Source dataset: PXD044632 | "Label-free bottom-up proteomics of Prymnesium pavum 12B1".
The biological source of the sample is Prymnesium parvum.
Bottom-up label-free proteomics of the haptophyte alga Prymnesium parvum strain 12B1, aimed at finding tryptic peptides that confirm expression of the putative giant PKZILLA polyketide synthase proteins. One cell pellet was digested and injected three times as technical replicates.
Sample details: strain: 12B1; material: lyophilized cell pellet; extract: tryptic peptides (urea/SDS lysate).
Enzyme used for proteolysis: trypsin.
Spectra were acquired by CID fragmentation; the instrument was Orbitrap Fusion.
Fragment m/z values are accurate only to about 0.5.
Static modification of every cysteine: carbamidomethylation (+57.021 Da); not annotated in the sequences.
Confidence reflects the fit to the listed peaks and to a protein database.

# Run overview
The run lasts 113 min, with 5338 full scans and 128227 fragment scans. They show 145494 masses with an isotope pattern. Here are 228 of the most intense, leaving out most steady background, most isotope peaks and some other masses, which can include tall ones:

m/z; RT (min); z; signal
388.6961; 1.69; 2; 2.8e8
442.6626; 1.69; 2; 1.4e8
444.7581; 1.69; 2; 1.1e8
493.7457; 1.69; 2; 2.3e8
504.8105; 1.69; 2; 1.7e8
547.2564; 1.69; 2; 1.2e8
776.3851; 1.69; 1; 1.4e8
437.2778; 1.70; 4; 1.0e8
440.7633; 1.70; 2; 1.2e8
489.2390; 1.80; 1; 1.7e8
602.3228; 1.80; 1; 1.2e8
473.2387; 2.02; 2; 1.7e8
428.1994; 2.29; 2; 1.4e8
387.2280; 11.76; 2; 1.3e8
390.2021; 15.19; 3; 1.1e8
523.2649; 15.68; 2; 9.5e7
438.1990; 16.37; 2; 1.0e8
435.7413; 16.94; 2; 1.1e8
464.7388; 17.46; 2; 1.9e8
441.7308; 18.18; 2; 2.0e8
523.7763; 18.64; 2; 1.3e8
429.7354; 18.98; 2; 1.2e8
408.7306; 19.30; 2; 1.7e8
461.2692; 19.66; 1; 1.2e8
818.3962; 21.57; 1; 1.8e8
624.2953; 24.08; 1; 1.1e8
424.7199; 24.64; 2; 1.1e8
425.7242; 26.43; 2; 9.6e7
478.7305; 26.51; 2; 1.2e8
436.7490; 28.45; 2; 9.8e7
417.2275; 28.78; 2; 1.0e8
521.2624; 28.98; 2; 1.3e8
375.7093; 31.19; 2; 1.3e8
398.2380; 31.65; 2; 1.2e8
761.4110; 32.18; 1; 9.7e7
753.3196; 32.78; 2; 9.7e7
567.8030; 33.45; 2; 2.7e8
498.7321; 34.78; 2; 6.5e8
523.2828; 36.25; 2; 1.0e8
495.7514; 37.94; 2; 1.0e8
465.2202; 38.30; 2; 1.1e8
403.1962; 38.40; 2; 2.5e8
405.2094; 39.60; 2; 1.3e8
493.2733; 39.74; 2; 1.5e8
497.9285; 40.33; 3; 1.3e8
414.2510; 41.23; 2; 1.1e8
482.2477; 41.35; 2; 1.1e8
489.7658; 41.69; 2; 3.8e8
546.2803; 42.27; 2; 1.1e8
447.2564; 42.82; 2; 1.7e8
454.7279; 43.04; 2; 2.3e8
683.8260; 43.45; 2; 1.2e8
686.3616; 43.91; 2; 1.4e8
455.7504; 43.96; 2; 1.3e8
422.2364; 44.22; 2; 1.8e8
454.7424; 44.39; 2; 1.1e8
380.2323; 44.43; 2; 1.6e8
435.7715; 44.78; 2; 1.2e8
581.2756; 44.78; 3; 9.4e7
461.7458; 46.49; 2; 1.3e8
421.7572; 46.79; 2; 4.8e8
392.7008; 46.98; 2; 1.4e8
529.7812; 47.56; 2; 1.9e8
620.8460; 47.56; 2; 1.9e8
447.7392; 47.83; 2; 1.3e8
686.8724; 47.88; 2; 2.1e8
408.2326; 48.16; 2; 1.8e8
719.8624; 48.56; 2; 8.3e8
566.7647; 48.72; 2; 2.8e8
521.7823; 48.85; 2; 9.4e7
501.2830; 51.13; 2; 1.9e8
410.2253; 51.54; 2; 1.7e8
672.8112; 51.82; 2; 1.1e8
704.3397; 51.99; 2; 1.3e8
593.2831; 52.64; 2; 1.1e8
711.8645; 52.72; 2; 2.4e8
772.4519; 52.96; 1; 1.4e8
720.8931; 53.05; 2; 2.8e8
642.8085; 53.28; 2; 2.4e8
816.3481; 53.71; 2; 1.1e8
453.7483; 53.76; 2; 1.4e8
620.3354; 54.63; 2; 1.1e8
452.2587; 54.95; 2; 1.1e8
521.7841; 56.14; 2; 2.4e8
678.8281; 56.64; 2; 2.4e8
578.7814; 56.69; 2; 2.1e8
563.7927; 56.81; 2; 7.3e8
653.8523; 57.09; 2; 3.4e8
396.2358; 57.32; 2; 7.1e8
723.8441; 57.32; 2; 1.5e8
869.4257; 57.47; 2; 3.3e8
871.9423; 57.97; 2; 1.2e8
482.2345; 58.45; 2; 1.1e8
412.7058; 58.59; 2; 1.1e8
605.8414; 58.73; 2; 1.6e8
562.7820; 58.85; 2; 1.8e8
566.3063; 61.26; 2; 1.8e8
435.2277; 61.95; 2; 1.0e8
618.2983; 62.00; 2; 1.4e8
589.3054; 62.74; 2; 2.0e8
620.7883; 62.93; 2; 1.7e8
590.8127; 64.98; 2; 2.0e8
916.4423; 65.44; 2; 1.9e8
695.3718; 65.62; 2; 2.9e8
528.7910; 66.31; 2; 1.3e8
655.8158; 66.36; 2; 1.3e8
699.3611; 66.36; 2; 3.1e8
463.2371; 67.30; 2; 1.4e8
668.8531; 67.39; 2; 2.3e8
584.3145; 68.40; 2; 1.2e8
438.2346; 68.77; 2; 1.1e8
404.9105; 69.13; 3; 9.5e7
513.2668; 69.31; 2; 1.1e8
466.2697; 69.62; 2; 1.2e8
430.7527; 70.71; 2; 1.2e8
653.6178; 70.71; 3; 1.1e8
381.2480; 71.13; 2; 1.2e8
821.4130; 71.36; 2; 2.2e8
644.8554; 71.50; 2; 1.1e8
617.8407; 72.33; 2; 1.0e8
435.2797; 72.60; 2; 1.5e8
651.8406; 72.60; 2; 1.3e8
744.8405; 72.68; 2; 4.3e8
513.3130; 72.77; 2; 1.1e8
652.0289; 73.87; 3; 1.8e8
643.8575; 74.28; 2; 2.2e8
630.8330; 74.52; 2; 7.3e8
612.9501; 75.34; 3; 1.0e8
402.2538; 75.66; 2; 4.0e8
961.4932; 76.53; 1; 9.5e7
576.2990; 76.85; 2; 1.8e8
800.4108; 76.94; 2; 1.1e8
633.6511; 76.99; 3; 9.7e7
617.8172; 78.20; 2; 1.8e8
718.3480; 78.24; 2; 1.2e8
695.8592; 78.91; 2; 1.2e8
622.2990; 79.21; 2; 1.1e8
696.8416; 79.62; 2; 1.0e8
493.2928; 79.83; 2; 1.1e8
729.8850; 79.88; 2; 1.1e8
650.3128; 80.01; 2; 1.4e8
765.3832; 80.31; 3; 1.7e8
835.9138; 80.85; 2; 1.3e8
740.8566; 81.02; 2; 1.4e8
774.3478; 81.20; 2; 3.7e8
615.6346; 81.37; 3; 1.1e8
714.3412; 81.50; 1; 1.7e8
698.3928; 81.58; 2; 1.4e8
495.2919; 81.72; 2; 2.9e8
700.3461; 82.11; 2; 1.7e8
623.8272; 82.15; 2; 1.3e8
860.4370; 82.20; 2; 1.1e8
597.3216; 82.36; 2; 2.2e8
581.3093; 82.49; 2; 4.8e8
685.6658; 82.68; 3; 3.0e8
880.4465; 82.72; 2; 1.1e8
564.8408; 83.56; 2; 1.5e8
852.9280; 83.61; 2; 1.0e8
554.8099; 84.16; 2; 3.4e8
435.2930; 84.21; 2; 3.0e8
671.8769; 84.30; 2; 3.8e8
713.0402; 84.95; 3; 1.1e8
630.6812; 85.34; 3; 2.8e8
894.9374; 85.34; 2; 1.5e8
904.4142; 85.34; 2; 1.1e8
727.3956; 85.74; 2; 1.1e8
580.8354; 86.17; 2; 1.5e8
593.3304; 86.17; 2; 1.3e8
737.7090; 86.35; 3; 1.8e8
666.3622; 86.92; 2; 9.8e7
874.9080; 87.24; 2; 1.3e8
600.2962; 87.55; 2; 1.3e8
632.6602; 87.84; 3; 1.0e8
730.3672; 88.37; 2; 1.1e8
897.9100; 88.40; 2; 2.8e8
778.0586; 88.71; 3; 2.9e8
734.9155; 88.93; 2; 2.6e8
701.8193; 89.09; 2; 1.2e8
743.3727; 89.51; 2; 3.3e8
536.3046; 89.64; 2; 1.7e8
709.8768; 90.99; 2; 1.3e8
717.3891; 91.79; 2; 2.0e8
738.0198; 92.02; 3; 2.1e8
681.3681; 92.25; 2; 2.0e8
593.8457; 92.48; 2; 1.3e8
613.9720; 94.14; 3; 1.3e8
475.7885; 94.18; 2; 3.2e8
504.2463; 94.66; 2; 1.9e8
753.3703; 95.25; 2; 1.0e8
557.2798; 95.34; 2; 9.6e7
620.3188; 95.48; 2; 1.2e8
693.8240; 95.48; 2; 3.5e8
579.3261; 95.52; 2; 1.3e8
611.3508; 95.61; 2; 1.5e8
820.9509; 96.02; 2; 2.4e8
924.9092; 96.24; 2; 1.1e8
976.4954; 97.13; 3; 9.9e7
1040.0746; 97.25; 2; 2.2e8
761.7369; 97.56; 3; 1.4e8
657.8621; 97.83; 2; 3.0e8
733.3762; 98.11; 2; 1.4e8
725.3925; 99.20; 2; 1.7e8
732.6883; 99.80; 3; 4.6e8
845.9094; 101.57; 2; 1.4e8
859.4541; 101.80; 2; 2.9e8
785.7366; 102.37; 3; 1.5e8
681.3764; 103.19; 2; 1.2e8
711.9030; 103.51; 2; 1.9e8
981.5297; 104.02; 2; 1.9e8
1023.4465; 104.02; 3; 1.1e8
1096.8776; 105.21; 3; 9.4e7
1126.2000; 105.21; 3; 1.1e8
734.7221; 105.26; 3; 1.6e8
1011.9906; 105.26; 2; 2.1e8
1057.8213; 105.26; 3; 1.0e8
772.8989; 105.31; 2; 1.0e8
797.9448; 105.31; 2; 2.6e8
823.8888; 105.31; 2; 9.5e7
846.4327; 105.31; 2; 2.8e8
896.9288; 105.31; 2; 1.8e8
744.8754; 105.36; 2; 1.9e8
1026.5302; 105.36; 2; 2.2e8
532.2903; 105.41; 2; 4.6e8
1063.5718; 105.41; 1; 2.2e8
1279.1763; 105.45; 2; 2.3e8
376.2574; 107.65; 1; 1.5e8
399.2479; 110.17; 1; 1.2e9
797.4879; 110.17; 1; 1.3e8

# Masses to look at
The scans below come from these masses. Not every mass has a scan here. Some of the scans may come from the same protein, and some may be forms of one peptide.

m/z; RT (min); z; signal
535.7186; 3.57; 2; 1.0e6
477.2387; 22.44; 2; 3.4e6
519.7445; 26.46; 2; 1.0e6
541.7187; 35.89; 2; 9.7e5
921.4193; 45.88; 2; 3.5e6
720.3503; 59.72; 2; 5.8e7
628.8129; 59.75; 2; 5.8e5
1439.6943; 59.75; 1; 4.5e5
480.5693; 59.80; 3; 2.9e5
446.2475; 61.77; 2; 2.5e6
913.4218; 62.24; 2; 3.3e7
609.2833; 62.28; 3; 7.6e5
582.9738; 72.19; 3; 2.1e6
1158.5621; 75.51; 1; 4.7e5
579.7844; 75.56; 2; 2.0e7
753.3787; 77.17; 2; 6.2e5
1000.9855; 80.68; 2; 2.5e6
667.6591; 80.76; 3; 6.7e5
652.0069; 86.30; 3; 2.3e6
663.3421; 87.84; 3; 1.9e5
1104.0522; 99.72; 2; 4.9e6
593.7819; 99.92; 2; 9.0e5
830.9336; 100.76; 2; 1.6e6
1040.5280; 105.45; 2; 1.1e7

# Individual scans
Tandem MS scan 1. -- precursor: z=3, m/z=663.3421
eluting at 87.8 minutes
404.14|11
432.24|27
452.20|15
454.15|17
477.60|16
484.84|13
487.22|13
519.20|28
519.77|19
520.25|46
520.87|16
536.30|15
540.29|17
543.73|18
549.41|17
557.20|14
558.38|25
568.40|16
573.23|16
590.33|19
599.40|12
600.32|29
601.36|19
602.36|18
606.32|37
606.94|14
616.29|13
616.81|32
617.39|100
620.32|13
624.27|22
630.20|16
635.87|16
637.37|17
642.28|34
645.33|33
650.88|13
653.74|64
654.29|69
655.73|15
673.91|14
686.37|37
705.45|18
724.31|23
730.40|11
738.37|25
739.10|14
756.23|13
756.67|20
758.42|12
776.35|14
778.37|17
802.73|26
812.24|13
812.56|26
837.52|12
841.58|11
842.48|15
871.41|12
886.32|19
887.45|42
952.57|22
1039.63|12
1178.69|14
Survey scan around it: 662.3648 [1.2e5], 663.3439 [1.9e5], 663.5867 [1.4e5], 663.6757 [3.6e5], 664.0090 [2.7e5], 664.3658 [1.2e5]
Peak annotations:
- 520.25: y4
- 617.39: y5
- 519.20: y8(2+)
- 568.40: y9(2+)
- 616.81: y10(2+)
- 673.91: y11(2+)
- 730.40: y12(2+)
- 887.45: y15(2+)
- 642.28: b6
- 952.57: b9
- 558.38: b10(2+)
- 686.37: b12(2+)
- 599.40: y5-H2O
- 600.32: y5-NH3
- 738.37: b7-H2O
Call: TLDAQLNPVYQQPPTFR
Probability: 0.99
Close rivals: n/a
Source protein: Thioesterase domain-containing protein (AB1Y20_008045, A0AB34ITV0)

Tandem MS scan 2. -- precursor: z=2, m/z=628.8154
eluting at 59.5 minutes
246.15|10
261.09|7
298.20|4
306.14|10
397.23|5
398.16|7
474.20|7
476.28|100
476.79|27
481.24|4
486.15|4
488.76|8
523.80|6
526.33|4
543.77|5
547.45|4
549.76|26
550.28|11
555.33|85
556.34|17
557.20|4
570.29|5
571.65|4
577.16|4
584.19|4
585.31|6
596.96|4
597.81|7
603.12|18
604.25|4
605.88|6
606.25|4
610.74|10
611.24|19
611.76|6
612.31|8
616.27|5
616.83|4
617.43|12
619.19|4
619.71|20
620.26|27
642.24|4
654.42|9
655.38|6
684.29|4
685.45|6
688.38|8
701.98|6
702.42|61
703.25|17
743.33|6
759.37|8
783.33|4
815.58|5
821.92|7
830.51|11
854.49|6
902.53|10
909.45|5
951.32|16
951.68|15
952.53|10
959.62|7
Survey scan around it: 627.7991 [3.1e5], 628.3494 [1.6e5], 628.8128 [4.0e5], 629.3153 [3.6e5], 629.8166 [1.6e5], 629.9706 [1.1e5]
Peak annotations:
- 246.15: y2
- 555.33: y5
- 654.42: y6
- 783.33: y7
- 854.49: y8
- 951.32: y9
- 476.28: y9(2+)
- 549.76: y10(2+)
- 306.14: b3
- 474.20: b5
- 603.12: b6
- 702.42: b7
- 684.29: b7-H2O
- 619.71: prec-H2O(2+)
- 556.34: y5+i
- 604.25: b6+i
- 703.25: b7+i
Call: SAFPAEVPPDAR
Probability: 0.99
Close rivals: n/a
Source protein: DUF4336 domain-containing protein (AB1Y20_022157, A0AB34JFI4)

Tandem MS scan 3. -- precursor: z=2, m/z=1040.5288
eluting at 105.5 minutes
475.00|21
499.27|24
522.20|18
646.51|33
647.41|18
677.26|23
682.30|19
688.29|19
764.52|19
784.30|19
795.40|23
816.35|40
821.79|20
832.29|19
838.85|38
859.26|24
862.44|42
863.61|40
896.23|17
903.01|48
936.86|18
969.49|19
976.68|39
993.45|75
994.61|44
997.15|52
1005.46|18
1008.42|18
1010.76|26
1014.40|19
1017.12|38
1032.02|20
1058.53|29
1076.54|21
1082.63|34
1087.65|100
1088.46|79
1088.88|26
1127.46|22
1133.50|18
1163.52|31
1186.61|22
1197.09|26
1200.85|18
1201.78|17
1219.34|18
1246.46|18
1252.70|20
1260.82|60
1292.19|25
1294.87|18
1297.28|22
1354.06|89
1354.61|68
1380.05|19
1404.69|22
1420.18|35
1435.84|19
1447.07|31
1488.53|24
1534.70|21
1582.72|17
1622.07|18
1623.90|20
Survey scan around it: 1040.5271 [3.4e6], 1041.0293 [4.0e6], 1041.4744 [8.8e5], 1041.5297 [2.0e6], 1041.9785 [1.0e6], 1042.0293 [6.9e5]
Peak annotations: nothing assigned
Call: none found

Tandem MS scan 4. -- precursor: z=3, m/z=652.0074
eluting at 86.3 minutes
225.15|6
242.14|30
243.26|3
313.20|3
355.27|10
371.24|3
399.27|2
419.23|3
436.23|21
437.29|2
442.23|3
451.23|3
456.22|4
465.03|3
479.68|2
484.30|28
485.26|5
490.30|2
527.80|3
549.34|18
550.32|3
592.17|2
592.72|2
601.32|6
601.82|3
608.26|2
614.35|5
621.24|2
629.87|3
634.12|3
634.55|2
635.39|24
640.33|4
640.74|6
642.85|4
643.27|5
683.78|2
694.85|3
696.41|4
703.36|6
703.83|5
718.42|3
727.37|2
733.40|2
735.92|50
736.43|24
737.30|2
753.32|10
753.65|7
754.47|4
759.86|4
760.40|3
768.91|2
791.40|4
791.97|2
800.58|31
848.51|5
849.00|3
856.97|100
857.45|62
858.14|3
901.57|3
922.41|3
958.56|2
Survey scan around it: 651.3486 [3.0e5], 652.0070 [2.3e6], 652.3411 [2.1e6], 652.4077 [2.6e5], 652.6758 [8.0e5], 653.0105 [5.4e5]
Peak annotations:
- 436.23: y4
- 549.34: y5
- 696.41: y6
- 753.32: y7
- 735.92: y13(2+)
- 800.58: y14(2+)
- 856.97: y15(2+)
- 242.14: b2
- 355.27: b3
- 484.30: b4
- 601.32: b10(2+)
- 629.87: b11(2+)
- 703.36: b12(2+)
- 419.23: y4-NH3
- 225.15: b2-NH3
- 437.29: y4+i
- 485.26: b4+i
- 550.32: y5+i
Call: IQLEPSKYNQGFIGGFR
Probability: 0.90
Close rivals: n/a
Source protein: Mitochondrial phosphate carrier protein (AB1Y20_000962, A0AB34K9N9)

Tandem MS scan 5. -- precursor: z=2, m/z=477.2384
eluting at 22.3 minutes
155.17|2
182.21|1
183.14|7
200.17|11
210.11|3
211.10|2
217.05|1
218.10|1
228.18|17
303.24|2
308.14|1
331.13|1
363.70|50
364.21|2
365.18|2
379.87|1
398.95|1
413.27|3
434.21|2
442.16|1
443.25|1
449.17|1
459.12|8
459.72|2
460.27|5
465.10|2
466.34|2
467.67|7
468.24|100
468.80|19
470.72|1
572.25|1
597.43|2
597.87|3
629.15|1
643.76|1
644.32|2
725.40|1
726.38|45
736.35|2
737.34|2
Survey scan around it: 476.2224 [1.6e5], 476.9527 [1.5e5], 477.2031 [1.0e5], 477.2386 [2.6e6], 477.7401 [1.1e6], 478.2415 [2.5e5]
Peak annotations:
- 365.18: y3
- 466.34: y4
- 726.38: y6
- 363.70: y6(2+)
- 413.27: y7(2+)
- 228.18: b2
- 736.35: b6
- 210.11: b2-H2O
- 200.17: a2 or y2-H2O
- 468.24: prec-H2O(2+)
Call: QVPYTM(ox)AK
Probability: 0.99
Close rivals: n/a
Source protein: Mitochondrial phosphate carrier protein (AB1Y20_000962, A0AB34K9N9)

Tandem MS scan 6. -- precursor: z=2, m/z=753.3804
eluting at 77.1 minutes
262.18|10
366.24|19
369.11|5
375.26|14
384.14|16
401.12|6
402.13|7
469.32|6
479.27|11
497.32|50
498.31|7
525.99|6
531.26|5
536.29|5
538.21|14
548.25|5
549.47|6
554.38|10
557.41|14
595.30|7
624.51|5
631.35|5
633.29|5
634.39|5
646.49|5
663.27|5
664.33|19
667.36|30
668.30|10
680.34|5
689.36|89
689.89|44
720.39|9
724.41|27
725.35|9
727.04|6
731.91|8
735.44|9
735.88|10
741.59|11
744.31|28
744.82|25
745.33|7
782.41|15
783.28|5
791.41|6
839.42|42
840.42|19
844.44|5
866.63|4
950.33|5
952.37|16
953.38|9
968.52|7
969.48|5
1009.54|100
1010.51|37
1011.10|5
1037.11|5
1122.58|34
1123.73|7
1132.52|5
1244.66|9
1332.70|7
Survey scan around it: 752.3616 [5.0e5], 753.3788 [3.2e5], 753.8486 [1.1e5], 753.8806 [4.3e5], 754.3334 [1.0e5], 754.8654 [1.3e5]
Peak annotations:
- 262.18: y2
- 375.26: y3
- 538.21: y4
- 724.41: y6
- 839.42: y7
- 952.37: y8
- 1009.54: y9
- 1122.58: y10
- 689.36: y13(2+)
- 384.14: b5
- 497.32: b6
- 554.38: b7
- 782.41: b9
- 968.52: b11
- 1244.66: b13
- 680.34: y13-H2O(2+)
- 366.24: b5-H2O
- 479.27: b6-H2O
- 536.29: b7-H2O
- 469.32: a6
- 667.36: y5 or b8
- 744.31: prec-H2O(2+)
- 498.31: b6+i
- 725.35: y6+i
- 783.28: b9+i
- 840.42: y7+i
- 953.38: y8+i
- 969.48: b11+i
- 1010.51: y9+i
- 1123.73: y10+i
Call: GAPSAIGIDGEYISR
Probability: 0.99
Close rivals: n/a
Source protein: DAGKc domain-containing protein (AB1Y20_006196, A0AB34J3G8)

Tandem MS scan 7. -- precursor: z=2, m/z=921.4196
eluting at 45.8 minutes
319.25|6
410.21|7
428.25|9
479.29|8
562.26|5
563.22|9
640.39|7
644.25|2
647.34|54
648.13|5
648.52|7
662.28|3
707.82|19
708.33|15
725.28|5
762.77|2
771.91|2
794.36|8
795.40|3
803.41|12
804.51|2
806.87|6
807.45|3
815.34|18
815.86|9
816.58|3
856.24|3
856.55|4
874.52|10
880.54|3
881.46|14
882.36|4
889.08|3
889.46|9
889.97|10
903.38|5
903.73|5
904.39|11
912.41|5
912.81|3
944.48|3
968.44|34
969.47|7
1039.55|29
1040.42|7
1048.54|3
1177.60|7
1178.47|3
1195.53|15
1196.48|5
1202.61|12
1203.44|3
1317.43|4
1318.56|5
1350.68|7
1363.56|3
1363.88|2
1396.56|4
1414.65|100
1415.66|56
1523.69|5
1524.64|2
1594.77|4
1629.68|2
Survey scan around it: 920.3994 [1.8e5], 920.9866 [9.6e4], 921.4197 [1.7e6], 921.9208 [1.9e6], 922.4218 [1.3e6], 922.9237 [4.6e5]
Peak annotations:
- 319.25: y3
- 479.29: y4
- 647.34: y6
- 794.36: y7
- 881.46: y8
- 968.44: y9
- 1039.55: y10
- 1202.61: y11
- 1317.43: y12
- 1414.65: y13
- 707.82: y13(2+)
- 771.91: y14(2+)
- 1629.68: y15
- 815.34: y15(2+)
- 428.25: b4
- 640.39: b6
- 803.41: b7
- 874.52: b8
- 1048.54: b10
- 1195.53: b11
- 1363.56: b13
- 1523.69: b14
- 1594.77: b15
- 1396.56: y13-H2O
- 410.21: b4-H2O
- 944.48: b9-NH3
- 1177.60: b11-H2O
- 912.41: prec-H2O(2+)
- 795.40: y7+i
- 804.51: b7+i
- 882.36: y8+i
- 969.47: y9+i
- 1040.42: y10+i
- 1196.48: b11+i
- 1203.44: y11+i
- 1415.66: y13+i
Call: LVSQPDYASSM(ox)PACATK
Probability: 0.99
Close rivals: n/a
Source protein: Mitochondrial phosphate carrier protein (AB1Y20_000962, A0AB34K9N9)

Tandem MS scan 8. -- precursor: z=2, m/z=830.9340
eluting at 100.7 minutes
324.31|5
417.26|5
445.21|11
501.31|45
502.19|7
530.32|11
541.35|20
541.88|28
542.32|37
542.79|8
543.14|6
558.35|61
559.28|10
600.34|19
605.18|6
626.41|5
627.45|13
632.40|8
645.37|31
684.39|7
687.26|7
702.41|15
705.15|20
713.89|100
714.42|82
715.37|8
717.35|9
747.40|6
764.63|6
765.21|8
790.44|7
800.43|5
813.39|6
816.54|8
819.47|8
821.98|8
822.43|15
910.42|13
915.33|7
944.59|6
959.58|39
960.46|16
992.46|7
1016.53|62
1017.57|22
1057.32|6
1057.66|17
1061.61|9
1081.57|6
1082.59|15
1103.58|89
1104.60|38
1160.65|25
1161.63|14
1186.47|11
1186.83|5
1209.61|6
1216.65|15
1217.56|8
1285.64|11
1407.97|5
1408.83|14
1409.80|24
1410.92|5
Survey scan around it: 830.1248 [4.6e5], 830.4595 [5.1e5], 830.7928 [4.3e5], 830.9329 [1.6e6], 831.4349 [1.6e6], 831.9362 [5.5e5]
Peak annotations:
- 501.31: y5
- 600.34: y6
- 715.37: y7
- 959.58: y9
- 1016.53: y10
- 1103.58: y11
- 1216.65: y12
- 713.89: y14(2+)
- 445.21: b4
- 558.35: b5
- 645.37: b6
- 702.41: b7
- 1061.61: b10
- 1160.65: b11
- 1408.83: y14-H2O
- 1409.80: y14-NH3
- 705.15: y14-H2O(2+)
- 541.35: b5-NH3
- 627.45: b6-H2O
- 684.39: b7-H2O
- 417.26: a4
- 530.32: a5
- 821.98: prec-H2O(2+)
- 502.19: y5+i
- 559.28: b5+i
- 960.46: y9+i
- 1017.57: y10+i
- 1104.60: y11+i
- 1161.63: b11+i
- 1217.56: y12+i
- 1410.92: y14-NH3+i
Call: YAPLLSGPFDVPSAAR
Probability: 0.99
Close rivals: n/a
Source protein: DUF4336 domain-containing protein (AB1Y20_022157, A0AB34JFI4)

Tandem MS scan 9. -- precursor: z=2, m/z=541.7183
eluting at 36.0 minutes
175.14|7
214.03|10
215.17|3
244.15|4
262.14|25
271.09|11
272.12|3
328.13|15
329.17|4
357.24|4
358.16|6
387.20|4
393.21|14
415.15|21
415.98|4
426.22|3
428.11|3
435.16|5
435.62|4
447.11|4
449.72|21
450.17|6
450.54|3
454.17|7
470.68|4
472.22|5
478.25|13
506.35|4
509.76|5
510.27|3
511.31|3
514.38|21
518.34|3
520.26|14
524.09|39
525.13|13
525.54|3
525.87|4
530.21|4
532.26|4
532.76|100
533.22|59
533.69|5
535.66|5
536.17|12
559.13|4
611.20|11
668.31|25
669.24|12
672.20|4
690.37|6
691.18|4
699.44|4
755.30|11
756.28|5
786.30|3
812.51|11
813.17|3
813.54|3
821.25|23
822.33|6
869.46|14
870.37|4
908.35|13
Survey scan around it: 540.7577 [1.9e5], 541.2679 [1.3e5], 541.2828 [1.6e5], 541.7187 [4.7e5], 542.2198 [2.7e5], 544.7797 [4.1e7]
Peak annotations:
- 175.14: y1
- 262.14: y2
- 393.21: y3
- 524.09: y4
- 611.20: y5
- 668.31: y6
- 755.30: y7
- 812.51: y8
- 869.46: y9
- 435.16: y9(2+)
- 470.68: y10(2+)
- 214.03: b3
- 271.09: b4
- 328.13: b5
- 415.15: b6
- 472.22: b7
- 559.13: b8
- 690.37: b9
- 821.25: b10
- 908.35: b11
- 244.15: y2-H2O
- 454.17: b7-H2O
- 672.20: b9-H2O
- 387.20: a6
- 532.76: prec-H2O(2+)
- 415.98: b6+i
- 525.13: y4+i
- 669.24: y6+i
- 691.18: b9+i
- 756.28: y7+i
- 822.33: b10+i
- 870.37: y9+i
Call: (fo)-GGAGGSGSMMSR
Probability: 0.90
Close rivals: n/a
Source protein: Mitochondrial phosphate carrier protein (AB1Y20_000962, A0AB34K9N9)

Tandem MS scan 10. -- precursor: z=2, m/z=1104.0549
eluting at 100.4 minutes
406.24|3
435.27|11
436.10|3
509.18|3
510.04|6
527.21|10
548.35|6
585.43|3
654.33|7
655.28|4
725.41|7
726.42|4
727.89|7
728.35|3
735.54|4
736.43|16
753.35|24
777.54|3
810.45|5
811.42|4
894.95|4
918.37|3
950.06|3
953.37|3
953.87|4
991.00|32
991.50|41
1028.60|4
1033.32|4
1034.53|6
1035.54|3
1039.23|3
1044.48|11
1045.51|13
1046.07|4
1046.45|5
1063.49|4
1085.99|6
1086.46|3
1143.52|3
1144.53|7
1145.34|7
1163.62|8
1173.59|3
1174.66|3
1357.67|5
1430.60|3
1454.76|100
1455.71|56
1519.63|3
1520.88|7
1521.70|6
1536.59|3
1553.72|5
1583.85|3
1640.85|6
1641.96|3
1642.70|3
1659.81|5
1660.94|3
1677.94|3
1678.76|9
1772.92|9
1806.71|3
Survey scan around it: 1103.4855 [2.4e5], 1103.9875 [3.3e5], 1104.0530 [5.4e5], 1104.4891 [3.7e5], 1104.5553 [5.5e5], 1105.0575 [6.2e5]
Peak annotations:
- 435.27: y3
- 548.35: y4
- 777.54: y6
- 1034.53: y8
- 1163.62: y9
- 1357.67: y11
- 1454.76: y12
- 727.89: y12(2+)
- 1583.85: y13
- 1640.85: y14
- 991.00: y17(2+)
- 753.35: b7
- 1044.48: b10
- 1173.59: b11
- 1430.60: b13
- 1659.81: b15
- 1772.92: b16
- 735.54: b7-H2O
- 736.43: b7-NH3
- 725.41: a7
- 436.10: y3+i
- 1035.54: y8+i
- 1455.71: y12+i
- 1660.94: b15+i
Call: LLPNEGEPPPEWATQLPYR
Probability: 0.99
Close rivals: n/a
Source protein: DUF4336 domain-containing protein (AB1Y20_022157, A0AB34JFI4)

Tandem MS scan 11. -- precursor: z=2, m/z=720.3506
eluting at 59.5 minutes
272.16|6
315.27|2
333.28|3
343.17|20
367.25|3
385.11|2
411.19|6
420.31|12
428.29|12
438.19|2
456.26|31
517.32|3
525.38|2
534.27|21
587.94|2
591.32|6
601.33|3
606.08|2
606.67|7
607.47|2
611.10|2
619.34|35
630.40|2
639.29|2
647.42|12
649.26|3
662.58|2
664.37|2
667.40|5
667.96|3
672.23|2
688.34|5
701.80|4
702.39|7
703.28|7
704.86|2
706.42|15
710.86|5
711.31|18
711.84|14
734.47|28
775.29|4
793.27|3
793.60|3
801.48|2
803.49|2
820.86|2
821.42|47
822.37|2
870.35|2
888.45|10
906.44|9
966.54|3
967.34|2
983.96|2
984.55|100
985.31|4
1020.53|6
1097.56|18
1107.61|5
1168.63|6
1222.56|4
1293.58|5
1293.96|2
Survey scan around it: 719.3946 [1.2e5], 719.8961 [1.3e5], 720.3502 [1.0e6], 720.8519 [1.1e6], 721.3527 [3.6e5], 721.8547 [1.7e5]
Peak annotations:
- 333.28: y3
- 420.31: y4
- 534.27: y5
- 647.42: y6
- 734.47: y7
- 821.42: y8
- 411.19: y8(2+)
- 984.55: y9
- 1097.56: y10
- 1168.63: y11
- 649.26: y12(2+)
- 272.16: b3
- 343.17: b4
- 456.26: b5
- 619.34: b6
- 706.42: b7
- 793.27: b8
- 906.44: b9
- 1020.53: b10
- 1107.61: b11
- 1222.56: b12
- 1293.58: b13
- 517.32: y5-NH3
- 630.40: y6-NH3
- 803.49: y8-H2O
- 966.54: y9-H2O
- 438.19: b5-H2O
- 601.33: b6-H2O
- 688.34: b7-H2O
- 888.45: b9-H2O
- 428.29: a5
- 591.32: a6
- 711.31: prec-H2O(2+)
- 822.37: y8+i
- 967.34: y9-H2O+i
Call: AAEAIYSSLNSDAK
Probability: 0.99
Close rivals: n/a
Source protein: Mitochondrial phosphate carrier protein (AB1Y20_000962, A0AB34K9N9)

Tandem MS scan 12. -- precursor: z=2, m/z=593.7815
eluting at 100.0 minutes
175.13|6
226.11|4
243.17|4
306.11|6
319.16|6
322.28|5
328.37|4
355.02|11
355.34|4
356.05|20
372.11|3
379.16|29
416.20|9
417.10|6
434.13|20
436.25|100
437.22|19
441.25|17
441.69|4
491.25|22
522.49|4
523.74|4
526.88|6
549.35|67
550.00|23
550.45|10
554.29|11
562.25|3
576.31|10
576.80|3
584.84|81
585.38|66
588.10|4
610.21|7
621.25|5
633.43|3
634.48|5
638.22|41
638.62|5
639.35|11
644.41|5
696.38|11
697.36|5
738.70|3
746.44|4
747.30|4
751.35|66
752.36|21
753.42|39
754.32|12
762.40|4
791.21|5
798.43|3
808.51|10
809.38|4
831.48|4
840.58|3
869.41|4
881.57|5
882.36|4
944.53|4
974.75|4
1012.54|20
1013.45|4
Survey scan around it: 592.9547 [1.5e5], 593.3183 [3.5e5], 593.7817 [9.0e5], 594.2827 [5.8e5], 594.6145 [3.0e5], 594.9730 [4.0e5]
Relative to scan 4, the neutral mass is about 767.45 Da lighter. Recurring here: scan 4's y4, y5, y6 and y7.
Peak annotations:
- 175.13: y1
- 322.28: y2
- 379.16: y3
- 436.25: y4
- 549.35: y5
- 696.38: y6
- 753.42: y7
- 881.57: y8
- 441.25: y8(2+)
- 306.11: b2
- 434.13: b3
- 491.25: b4
- 638.22: b5
- 751.35: b6
- 808.51: b7
- 1012.54: b9
- 416.20: b3-H2O
- 621.25: b5-NH3
- 584.84: prec-H2O(2+)
- 437.22: y4+i
- 697.36: y6+i
- 752.36: b6+i
- 754.32: y7+i
- 809.38: b7+i
- 1013.45: b9+i
Call: (fo)-YNQGFIGGFR
Probability: 0.90
Close rivals: n/a
Source protein: Mitochondrial phosphate carrier protein (AB1Y20_000962, A0AB34K9N9)

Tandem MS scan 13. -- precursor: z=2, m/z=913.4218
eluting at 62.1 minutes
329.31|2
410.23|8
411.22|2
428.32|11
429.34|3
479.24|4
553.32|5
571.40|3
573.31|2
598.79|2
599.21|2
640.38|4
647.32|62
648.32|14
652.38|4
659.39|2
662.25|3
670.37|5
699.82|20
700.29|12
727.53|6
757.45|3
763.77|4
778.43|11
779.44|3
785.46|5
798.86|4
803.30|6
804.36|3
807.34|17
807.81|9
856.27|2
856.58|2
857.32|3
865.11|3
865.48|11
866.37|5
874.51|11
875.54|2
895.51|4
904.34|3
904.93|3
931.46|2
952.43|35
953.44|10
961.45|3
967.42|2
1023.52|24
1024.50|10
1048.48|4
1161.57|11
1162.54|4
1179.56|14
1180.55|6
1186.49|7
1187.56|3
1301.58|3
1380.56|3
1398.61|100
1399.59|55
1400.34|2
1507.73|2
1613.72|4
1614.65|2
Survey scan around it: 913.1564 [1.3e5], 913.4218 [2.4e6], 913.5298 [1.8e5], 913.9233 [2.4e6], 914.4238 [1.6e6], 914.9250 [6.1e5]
Against scan 7, the neutral mass is about 16.00 Da lighter. Shared peaks include that scan's b4, b6, b7, b8, b10, y4 and y6. Shifted by that mass: that scan's b11 to 1179.56, b14 to 1507.73, y7 to 778.43, y8 to 865.48, y9 to 952.43.
Peak annotations:
- 479.24: y4
- 647.32: y6
- 778.43: y7
- 865.48: y8
- 952.43: y9
- 1023.52: y10
- 1186.49: y11
- 1301.58: y12
- 1398.61: y13
- 699.82: y13(2+)
- 763.77: y14(2+)
- 1613.72: y15
- 807.34: y15(2+)
- 428.32: b4
- 640.38: b6
- 803.30: b7
- 874.51: b8
- 961.45: b9
- 1048.48: b10
- 1179.56: b11
- 1507.73: b14
- 1380.56: y13-H2O
- 410.23: b4-H2O
- 785.46: b7-H2O
- 856.58: b8-H2O
- 1161.57: b11-H2O
- 429.34: b4+i
- 648.32: y6+i
- 779.44: y7+i
- 804.36: b7+i
- 866.37: y8+i
- 875.54: b8+i
- 953.44: y9+i
- 1024.50: y10+i
- 1180.55: b11+i
- 1187.56: y11+i
- 1399.59: y13+i
- 1614.65: y15+i
Call: LVSQPDYASSMPACATK
Probability: 0.99
Close rivals: n/a
Source protein: Mitochondrial phosphate carrier protein (AB1Y20_000962, A0AB34K9N9)

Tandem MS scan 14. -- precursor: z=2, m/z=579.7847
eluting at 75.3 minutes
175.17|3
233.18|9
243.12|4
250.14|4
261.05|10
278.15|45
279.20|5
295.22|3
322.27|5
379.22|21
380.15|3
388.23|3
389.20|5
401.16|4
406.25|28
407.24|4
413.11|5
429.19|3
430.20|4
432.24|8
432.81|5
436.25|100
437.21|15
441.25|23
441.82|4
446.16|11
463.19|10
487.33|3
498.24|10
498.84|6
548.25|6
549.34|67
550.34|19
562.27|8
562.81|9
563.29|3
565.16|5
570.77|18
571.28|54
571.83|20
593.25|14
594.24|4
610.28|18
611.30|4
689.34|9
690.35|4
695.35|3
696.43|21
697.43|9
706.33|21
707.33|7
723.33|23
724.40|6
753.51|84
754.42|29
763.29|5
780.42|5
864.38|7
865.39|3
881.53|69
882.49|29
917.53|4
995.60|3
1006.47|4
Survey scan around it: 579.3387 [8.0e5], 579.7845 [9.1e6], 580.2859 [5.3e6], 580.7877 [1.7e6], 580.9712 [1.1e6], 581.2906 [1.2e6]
Compared with scan 12, this peptide measures about 27.99 Da lighter. Shared peaks include scan 12's y2, y3, y4, y5, y6, y7, y8 and y8(2+). Shifted by that mass: scan 12's b2 to 278.15, b3 to 406.25, b4 to 463.19, b5 to 610.28, b6 to 723.33.
Peak annotations:
- 175.17: y1
- 322.27: y2
- 379.22: y3
- 436.25: y4
- 549.34: y5
- 696.43: y6
- 753.51: y7
- 881.53: y8
- 441.25: y8(2+)
- 995.60: y9
- 498.24: y9(2+)
- 278.15: b2
- 406.25: b3
- 463.19: b4
- 610.28: b5
- 723.33: b6
- 780.42: b7
- 864.38: y8-NH3
- 261.05: b2-NH3
- 388.23: b3-H2O
- 389.20: b3-NH3
- 446.16: b4-NH3
- 593.25: b5-NH3
- 706.33: b6-NH3
- 763.29: b7-NH3
- 250.14: a2
- 695.35: a6
- 571.28: prec-H2O(2+)
- 380.15: y3+i
- 407.24: b3+i
- 437.21: y4+i
- 550.34: y5+i
- 594.24: b5-NH3+i
- 611.30: b5+i
- 697.43: y6+i
- 707.33: b6-NH3+i
- 724.40: b6+i
- 754.42: y7+i
- 865.39: y8-NH3+i
- 882.49: y8+i
Call: YNQGFIGGFR
Probability: 0.99
Close rivals: n/a
Source protein: Mitochondrial phosphate carrier protein (AB1Y20_000962, A0AB34K9N9)

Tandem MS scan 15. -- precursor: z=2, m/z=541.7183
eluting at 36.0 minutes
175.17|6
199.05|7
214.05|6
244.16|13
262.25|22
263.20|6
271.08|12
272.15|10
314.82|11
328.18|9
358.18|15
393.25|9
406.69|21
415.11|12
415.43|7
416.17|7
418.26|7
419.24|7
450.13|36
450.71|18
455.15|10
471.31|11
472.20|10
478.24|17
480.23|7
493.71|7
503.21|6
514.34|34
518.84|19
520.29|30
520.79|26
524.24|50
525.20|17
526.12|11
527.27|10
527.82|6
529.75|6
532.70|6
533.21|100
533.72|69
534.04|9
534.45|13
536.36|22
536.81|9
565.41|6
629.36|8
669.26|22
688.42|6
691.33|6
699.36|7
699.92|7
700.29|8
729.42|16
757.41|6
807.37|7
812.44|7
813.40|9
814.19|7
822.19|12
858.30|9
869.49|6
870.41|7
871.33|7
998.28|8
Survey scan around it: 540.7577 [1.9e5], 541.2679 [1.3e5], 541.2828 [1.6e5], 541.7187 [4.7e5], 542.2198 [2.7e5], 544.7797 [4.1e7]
Same precursor as scan 9 and at about the same time. The peaks in common include scan 9's b5, b6, y1, y2, y3, y4, y8 and y9.
Peak annotations:
- 175.17: y1
- 262.25: y2
- 393.25: y3
- 524.24: y4
- 812.44: y8
- 406.69: y8(2+)
- 869.49: y9
- 214.05: b3
- 271.08: b4
- 328.18: b5
- 415.11: b6
- 244.16: y2-H2O
- 532.70: prec-H2O(2+)
- 525.20: y4+i
Call: (fo)-GGAGGSGSMMSR
Probability: 0.90
Close rivals: n/a
Source protein: Mitochondrial phosphate carrier protein (AB1Y20_000962, A0AB34K9N9)

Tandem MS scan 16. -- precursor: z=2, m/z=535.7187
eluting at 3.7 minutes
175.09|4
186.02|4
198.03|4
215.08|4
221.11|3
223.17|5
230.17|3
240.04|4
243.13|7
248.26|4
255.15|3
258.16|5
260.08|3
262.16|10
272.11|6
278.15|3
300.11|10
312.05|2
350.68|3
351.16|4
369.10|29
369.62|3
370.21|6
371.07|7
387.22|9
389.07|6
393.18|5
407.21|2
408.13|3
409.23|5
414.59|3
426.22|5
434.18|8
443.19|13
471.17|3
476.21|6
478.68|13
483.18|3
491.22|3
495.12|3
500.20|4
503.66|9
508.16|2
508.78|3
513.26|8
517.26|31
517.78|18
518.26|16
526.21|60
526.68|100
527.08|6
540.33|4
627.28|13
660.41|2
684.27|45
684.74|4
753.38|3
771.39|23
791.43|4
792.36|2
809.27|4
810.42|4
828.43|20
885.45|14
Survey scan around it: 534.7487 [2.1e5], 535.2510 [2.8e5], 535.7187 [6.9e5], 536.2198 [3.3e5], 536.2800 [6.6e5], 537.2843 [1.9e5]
Relative to scan 9, this peptide measures about 12.00 Da lighter. The peaks in common include scan 9's y1, y2 and y3. Moved by the same mass: scan 9's b10 to 809.27.
Peak annotations:
- 175.09: y1
- 262.16: y2
- 393.18: y3
- 540.33: y4
- 627.28: y5
- 684.27: y6
- 771.39: y7
- 828.43: y8
- 885.45: y9
- 443.19: y9(2+)
- 478.68: y10(2+)
- 186.02: b3
- 243.13: b4
- 300.11: b5
- 387.22: b6
- 809.27: b10
- 753.38: y7-H2O
- 369.10: b6-H2O
- 426.22: b7-H2O
- 513.26: b8-H2O
- 215.08: a4
- 272.11: a5
- 526.68: prec-H2O(2+)
Call: GGAGGSGSM(ox)MSR
Probability: 0.65
Close rivals: GGAGGSGSMM(ox)SR 0.30
Source protein: Mitochondrial phosphate carrier protein (AB1Y20_000962, A0AB34K9N9)

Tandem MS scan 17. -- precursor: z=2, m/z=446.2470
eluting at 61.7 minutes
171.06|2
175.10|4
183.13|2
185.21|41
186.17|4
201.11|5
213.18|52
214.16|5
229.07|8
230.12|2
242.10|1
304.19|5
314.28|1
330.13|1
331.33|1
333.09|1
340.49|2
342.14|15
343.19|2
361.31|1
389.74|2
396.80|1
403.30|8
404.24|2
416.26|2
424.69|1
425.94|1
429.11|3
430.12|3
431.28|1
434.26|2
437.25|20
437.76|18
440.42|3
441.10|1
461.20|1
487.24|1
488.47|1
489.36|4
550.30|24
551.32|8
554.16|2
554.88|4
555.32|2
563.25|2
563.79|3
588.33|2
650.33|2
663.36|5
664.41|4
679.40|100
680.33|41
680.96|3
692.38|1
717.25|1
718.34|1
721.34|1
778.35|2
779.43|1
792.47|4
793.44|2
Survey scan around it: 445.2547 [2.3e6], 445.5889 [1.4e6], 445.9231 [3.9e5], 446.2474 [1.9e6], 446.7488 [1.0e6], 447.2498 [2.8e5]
Peak annotations:
- 175.10: y1
- 304.19: y2
- 403.30: y3
- 550.30: y4
- 679.40: y5
- 792.47: y6
- 213.18: b2
- 342.14: b3
- 489.36: b4
- 588.33: b5
- 185.21: a2
- 437.25: prec-H2O(2+)
- 404.24: y3+i
- 551.32: y4+i
- 680.33: y5+i
- 793.44: y6+i
Call: VLEFVER
Probability: 0.95
Close rivals: n/a
Source protein: DUF4336 domain-containing protein (AB1Y20_022157, A0AB34JFI4)

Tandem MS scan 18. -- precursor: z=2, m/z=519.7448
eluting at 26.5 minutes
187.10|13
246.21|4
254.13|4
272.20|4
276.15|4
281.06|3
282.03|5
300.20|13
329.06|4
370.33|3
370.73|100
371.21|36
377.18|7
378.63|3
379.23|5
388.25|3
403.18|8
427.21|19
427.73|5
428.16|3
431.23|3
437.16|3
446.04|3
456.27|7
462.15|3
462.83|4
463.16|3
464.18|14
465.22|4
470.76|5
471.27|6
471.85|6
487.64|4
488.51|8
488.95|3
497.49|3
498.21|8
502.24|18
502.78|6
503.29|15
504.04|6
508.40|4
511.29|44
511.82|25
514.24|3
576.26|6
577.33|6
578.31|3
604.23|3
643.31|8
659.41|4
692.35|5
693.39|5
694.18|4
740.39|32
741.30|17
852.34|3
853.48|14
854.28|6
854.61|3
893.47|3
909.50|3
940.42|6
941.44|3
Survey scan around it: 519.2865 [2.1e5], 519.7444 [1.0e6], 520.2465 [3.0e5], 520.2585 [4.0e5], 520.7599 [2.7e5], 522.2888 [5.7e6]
Peak annotations:
- 276.15: y2
- 377.18: y3
- 464.18: y4
- 577.33: y5
- 692.35: y6
- 852.34: y7
- 187.10: b2
- 462.15: b4
- 329.06: b3-H2O
- 465.22: y4+i
- 578.31: y5+i
Call: VSCDLSTTR
Probability: 0.90
Close rivals: n/a
Source protein: Uncharacterized protein (AB1Y20_006028, A0AB34J3F0)

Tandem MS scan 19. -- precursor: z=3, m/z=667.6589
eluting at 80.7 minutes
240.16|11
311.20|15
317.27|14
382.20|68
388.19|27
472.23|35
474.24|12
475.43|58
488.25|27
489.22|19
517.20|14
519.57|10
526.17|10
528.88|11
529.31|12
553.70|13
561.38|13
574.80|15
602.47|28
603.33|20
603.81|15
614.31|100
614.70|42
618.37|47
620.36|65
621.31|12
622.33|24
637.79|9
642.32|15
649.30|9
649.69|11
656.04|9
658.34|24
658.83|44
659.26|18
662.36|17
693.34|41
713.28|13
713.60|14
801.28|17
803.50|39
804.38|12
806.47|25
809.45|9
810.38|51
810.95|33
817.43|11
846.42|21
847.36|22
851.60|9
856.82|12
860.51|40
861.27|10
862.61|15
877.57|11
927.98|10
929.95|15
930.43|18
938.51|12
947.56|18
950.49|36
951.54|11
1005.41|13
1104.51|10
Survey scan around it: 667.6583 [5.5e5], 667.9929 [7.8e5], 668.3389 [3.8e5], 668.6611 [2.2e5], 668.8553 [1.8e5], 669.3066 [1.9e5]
Peak annotations:
- 317.27: y3
- 561.38: y5
- 618.37: y6
- 803.50: y8
- 950.49: y9
- 810.38: y16(2+)
- 930.43: y19(2+)
- 240.16: b3
- 311.20: b4
- 382.20: b5
- 938.51: b11
- 526.17: b12(2+)
- 927.98: b20(2+)
- 862.61: b19-H2O(2+)
- 804.38: y8+i
- 951.54: y9+i
Call: AAPAAPADDGTIM(ox)GQGPFGLK
Probability: 0.99
Close rivals: n/a
Source protein: Mitochondrial phosphate carrier protein (AB1Y20_000962, A0AB34K9N9)

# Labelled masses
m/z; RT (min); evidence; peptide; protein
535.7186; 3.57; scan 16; GGAGGSGSM(ox)MSR (site uncertain); Mitochondrial phosphate carrier protein (A0AB34K9N9)
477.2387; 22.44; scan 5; QVPYTM(ox)AK; Mitochondrial phosphate carrier protein (A0AB34K9N9)
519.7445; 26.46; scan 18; VSCDLSTTR; Uncharacterized protein (A0AB34J3F0)
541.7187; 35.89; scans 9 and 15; (fo)-GGAGGSGSMMSR; Mitochondrial phosphate carrier protein (A0AB34K9N9)
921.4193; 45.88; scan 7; LVSQPDYASSM(ox)PACATK; Mitochondrial phosphate carrier protein (A0AB34K9N9)
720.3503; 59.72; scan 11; AAEAIYSSLNSDAK; Mitochondrial phosphate carrier protein (A0AB34K9N9)
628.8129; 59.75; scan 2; SAFPAEVPPDAR; DUF4336 domain-containing protein (A0AB34JFI4)
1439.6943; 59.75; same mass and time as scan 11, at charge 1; AAEAIYSSLNSDAK; Mitochondrial phosphate carrier protein (A0AB34K9N9)
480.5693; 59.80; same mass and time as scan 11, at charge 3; AAEAIYSSLNSDAK; Mitochondrial phosphate carrier protein (A0AB34K9N9)
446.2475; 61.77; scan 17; VLEFVER; DUF4336 domain-containing protein (A0AB34JFI4)
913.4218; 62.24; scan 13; LVSQPDYASSMPACATK; Mitochondrial phosphate carrier protein (A0AB34K9N9)
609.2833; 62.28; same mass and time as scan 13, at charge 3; LVSQPDYASSMPACATK; Mitochondrial phosphate carrier protein (A0AB34K9N9)
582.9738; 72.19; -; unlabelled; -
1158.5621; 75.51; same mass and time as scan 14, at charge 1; YNQGFIGGFR; Mitochondrial phosphate carrier protein (A0AB34K9N9)
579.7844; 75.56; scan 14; YNQGFIGGFR; Mitochondrial phosphate carrier protein (A0AB34K9N9)
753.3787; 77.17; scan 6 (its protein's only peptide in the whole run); GAPSAIGIDGEYISR; DAGKc domain-containing protein (A0AB34J3G8) (rests on one peptide)
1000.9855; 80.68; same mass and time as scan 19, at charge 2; AAPAAPADDGTIM(ox)GQGPFGLK; Mitochondrial phosphate carrier protein (A0AB34K9N9)
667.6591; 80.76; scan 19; AAPAAPADDGTIM(ox)GQGPFGLK; Mitochondrial phosphate carrier protein (A0AB34K9N9)
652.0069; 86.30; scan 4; IQLEPSKYNQGFIGGFR; Mitochondrial phosphate carrier protein (A0AB34K9N9)
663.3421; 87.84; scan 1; TLDAQLNPVYQQPPTFR; Thioesterase domain-containing protein (A0AB34ITV0)
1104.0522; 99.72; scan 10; LLPNEGEPPPEWATQLPYR; DUF4336 domain-containing protein (A0AB34JFI4)
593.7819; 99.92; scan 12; (fo)-YNQGFIGGFR; Mitochondrial phosphate carrier protein (A0AB34K9N9)
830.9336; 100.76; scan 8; YAPLLSGPFDVPSAAR; DUF4336 domain-containing protein (A0AB34JFI4)
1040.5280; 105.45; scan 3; unlabelled; -

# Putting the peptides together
- Scans 2, 8, 10 and 17: 4 peptides of DUF4336 domain-containing protein (AB1Y20_022157, A0AB34JFI4). These scans cover residues 78-93, 213-231, 338-349 and 396-402 of its 477 residues.
- Scans 4, 5, 7, 9, 11, 12, 13, 14, 15, 16 and 19: 7 peptides of Mitochondrial phosphate carrier protein (AB1Y20_000962, A0AB34K9N9). These scans cover residues 26-46, 76-92, 174-190, 212-219, 226-239 and 278-289 of its 346 residues.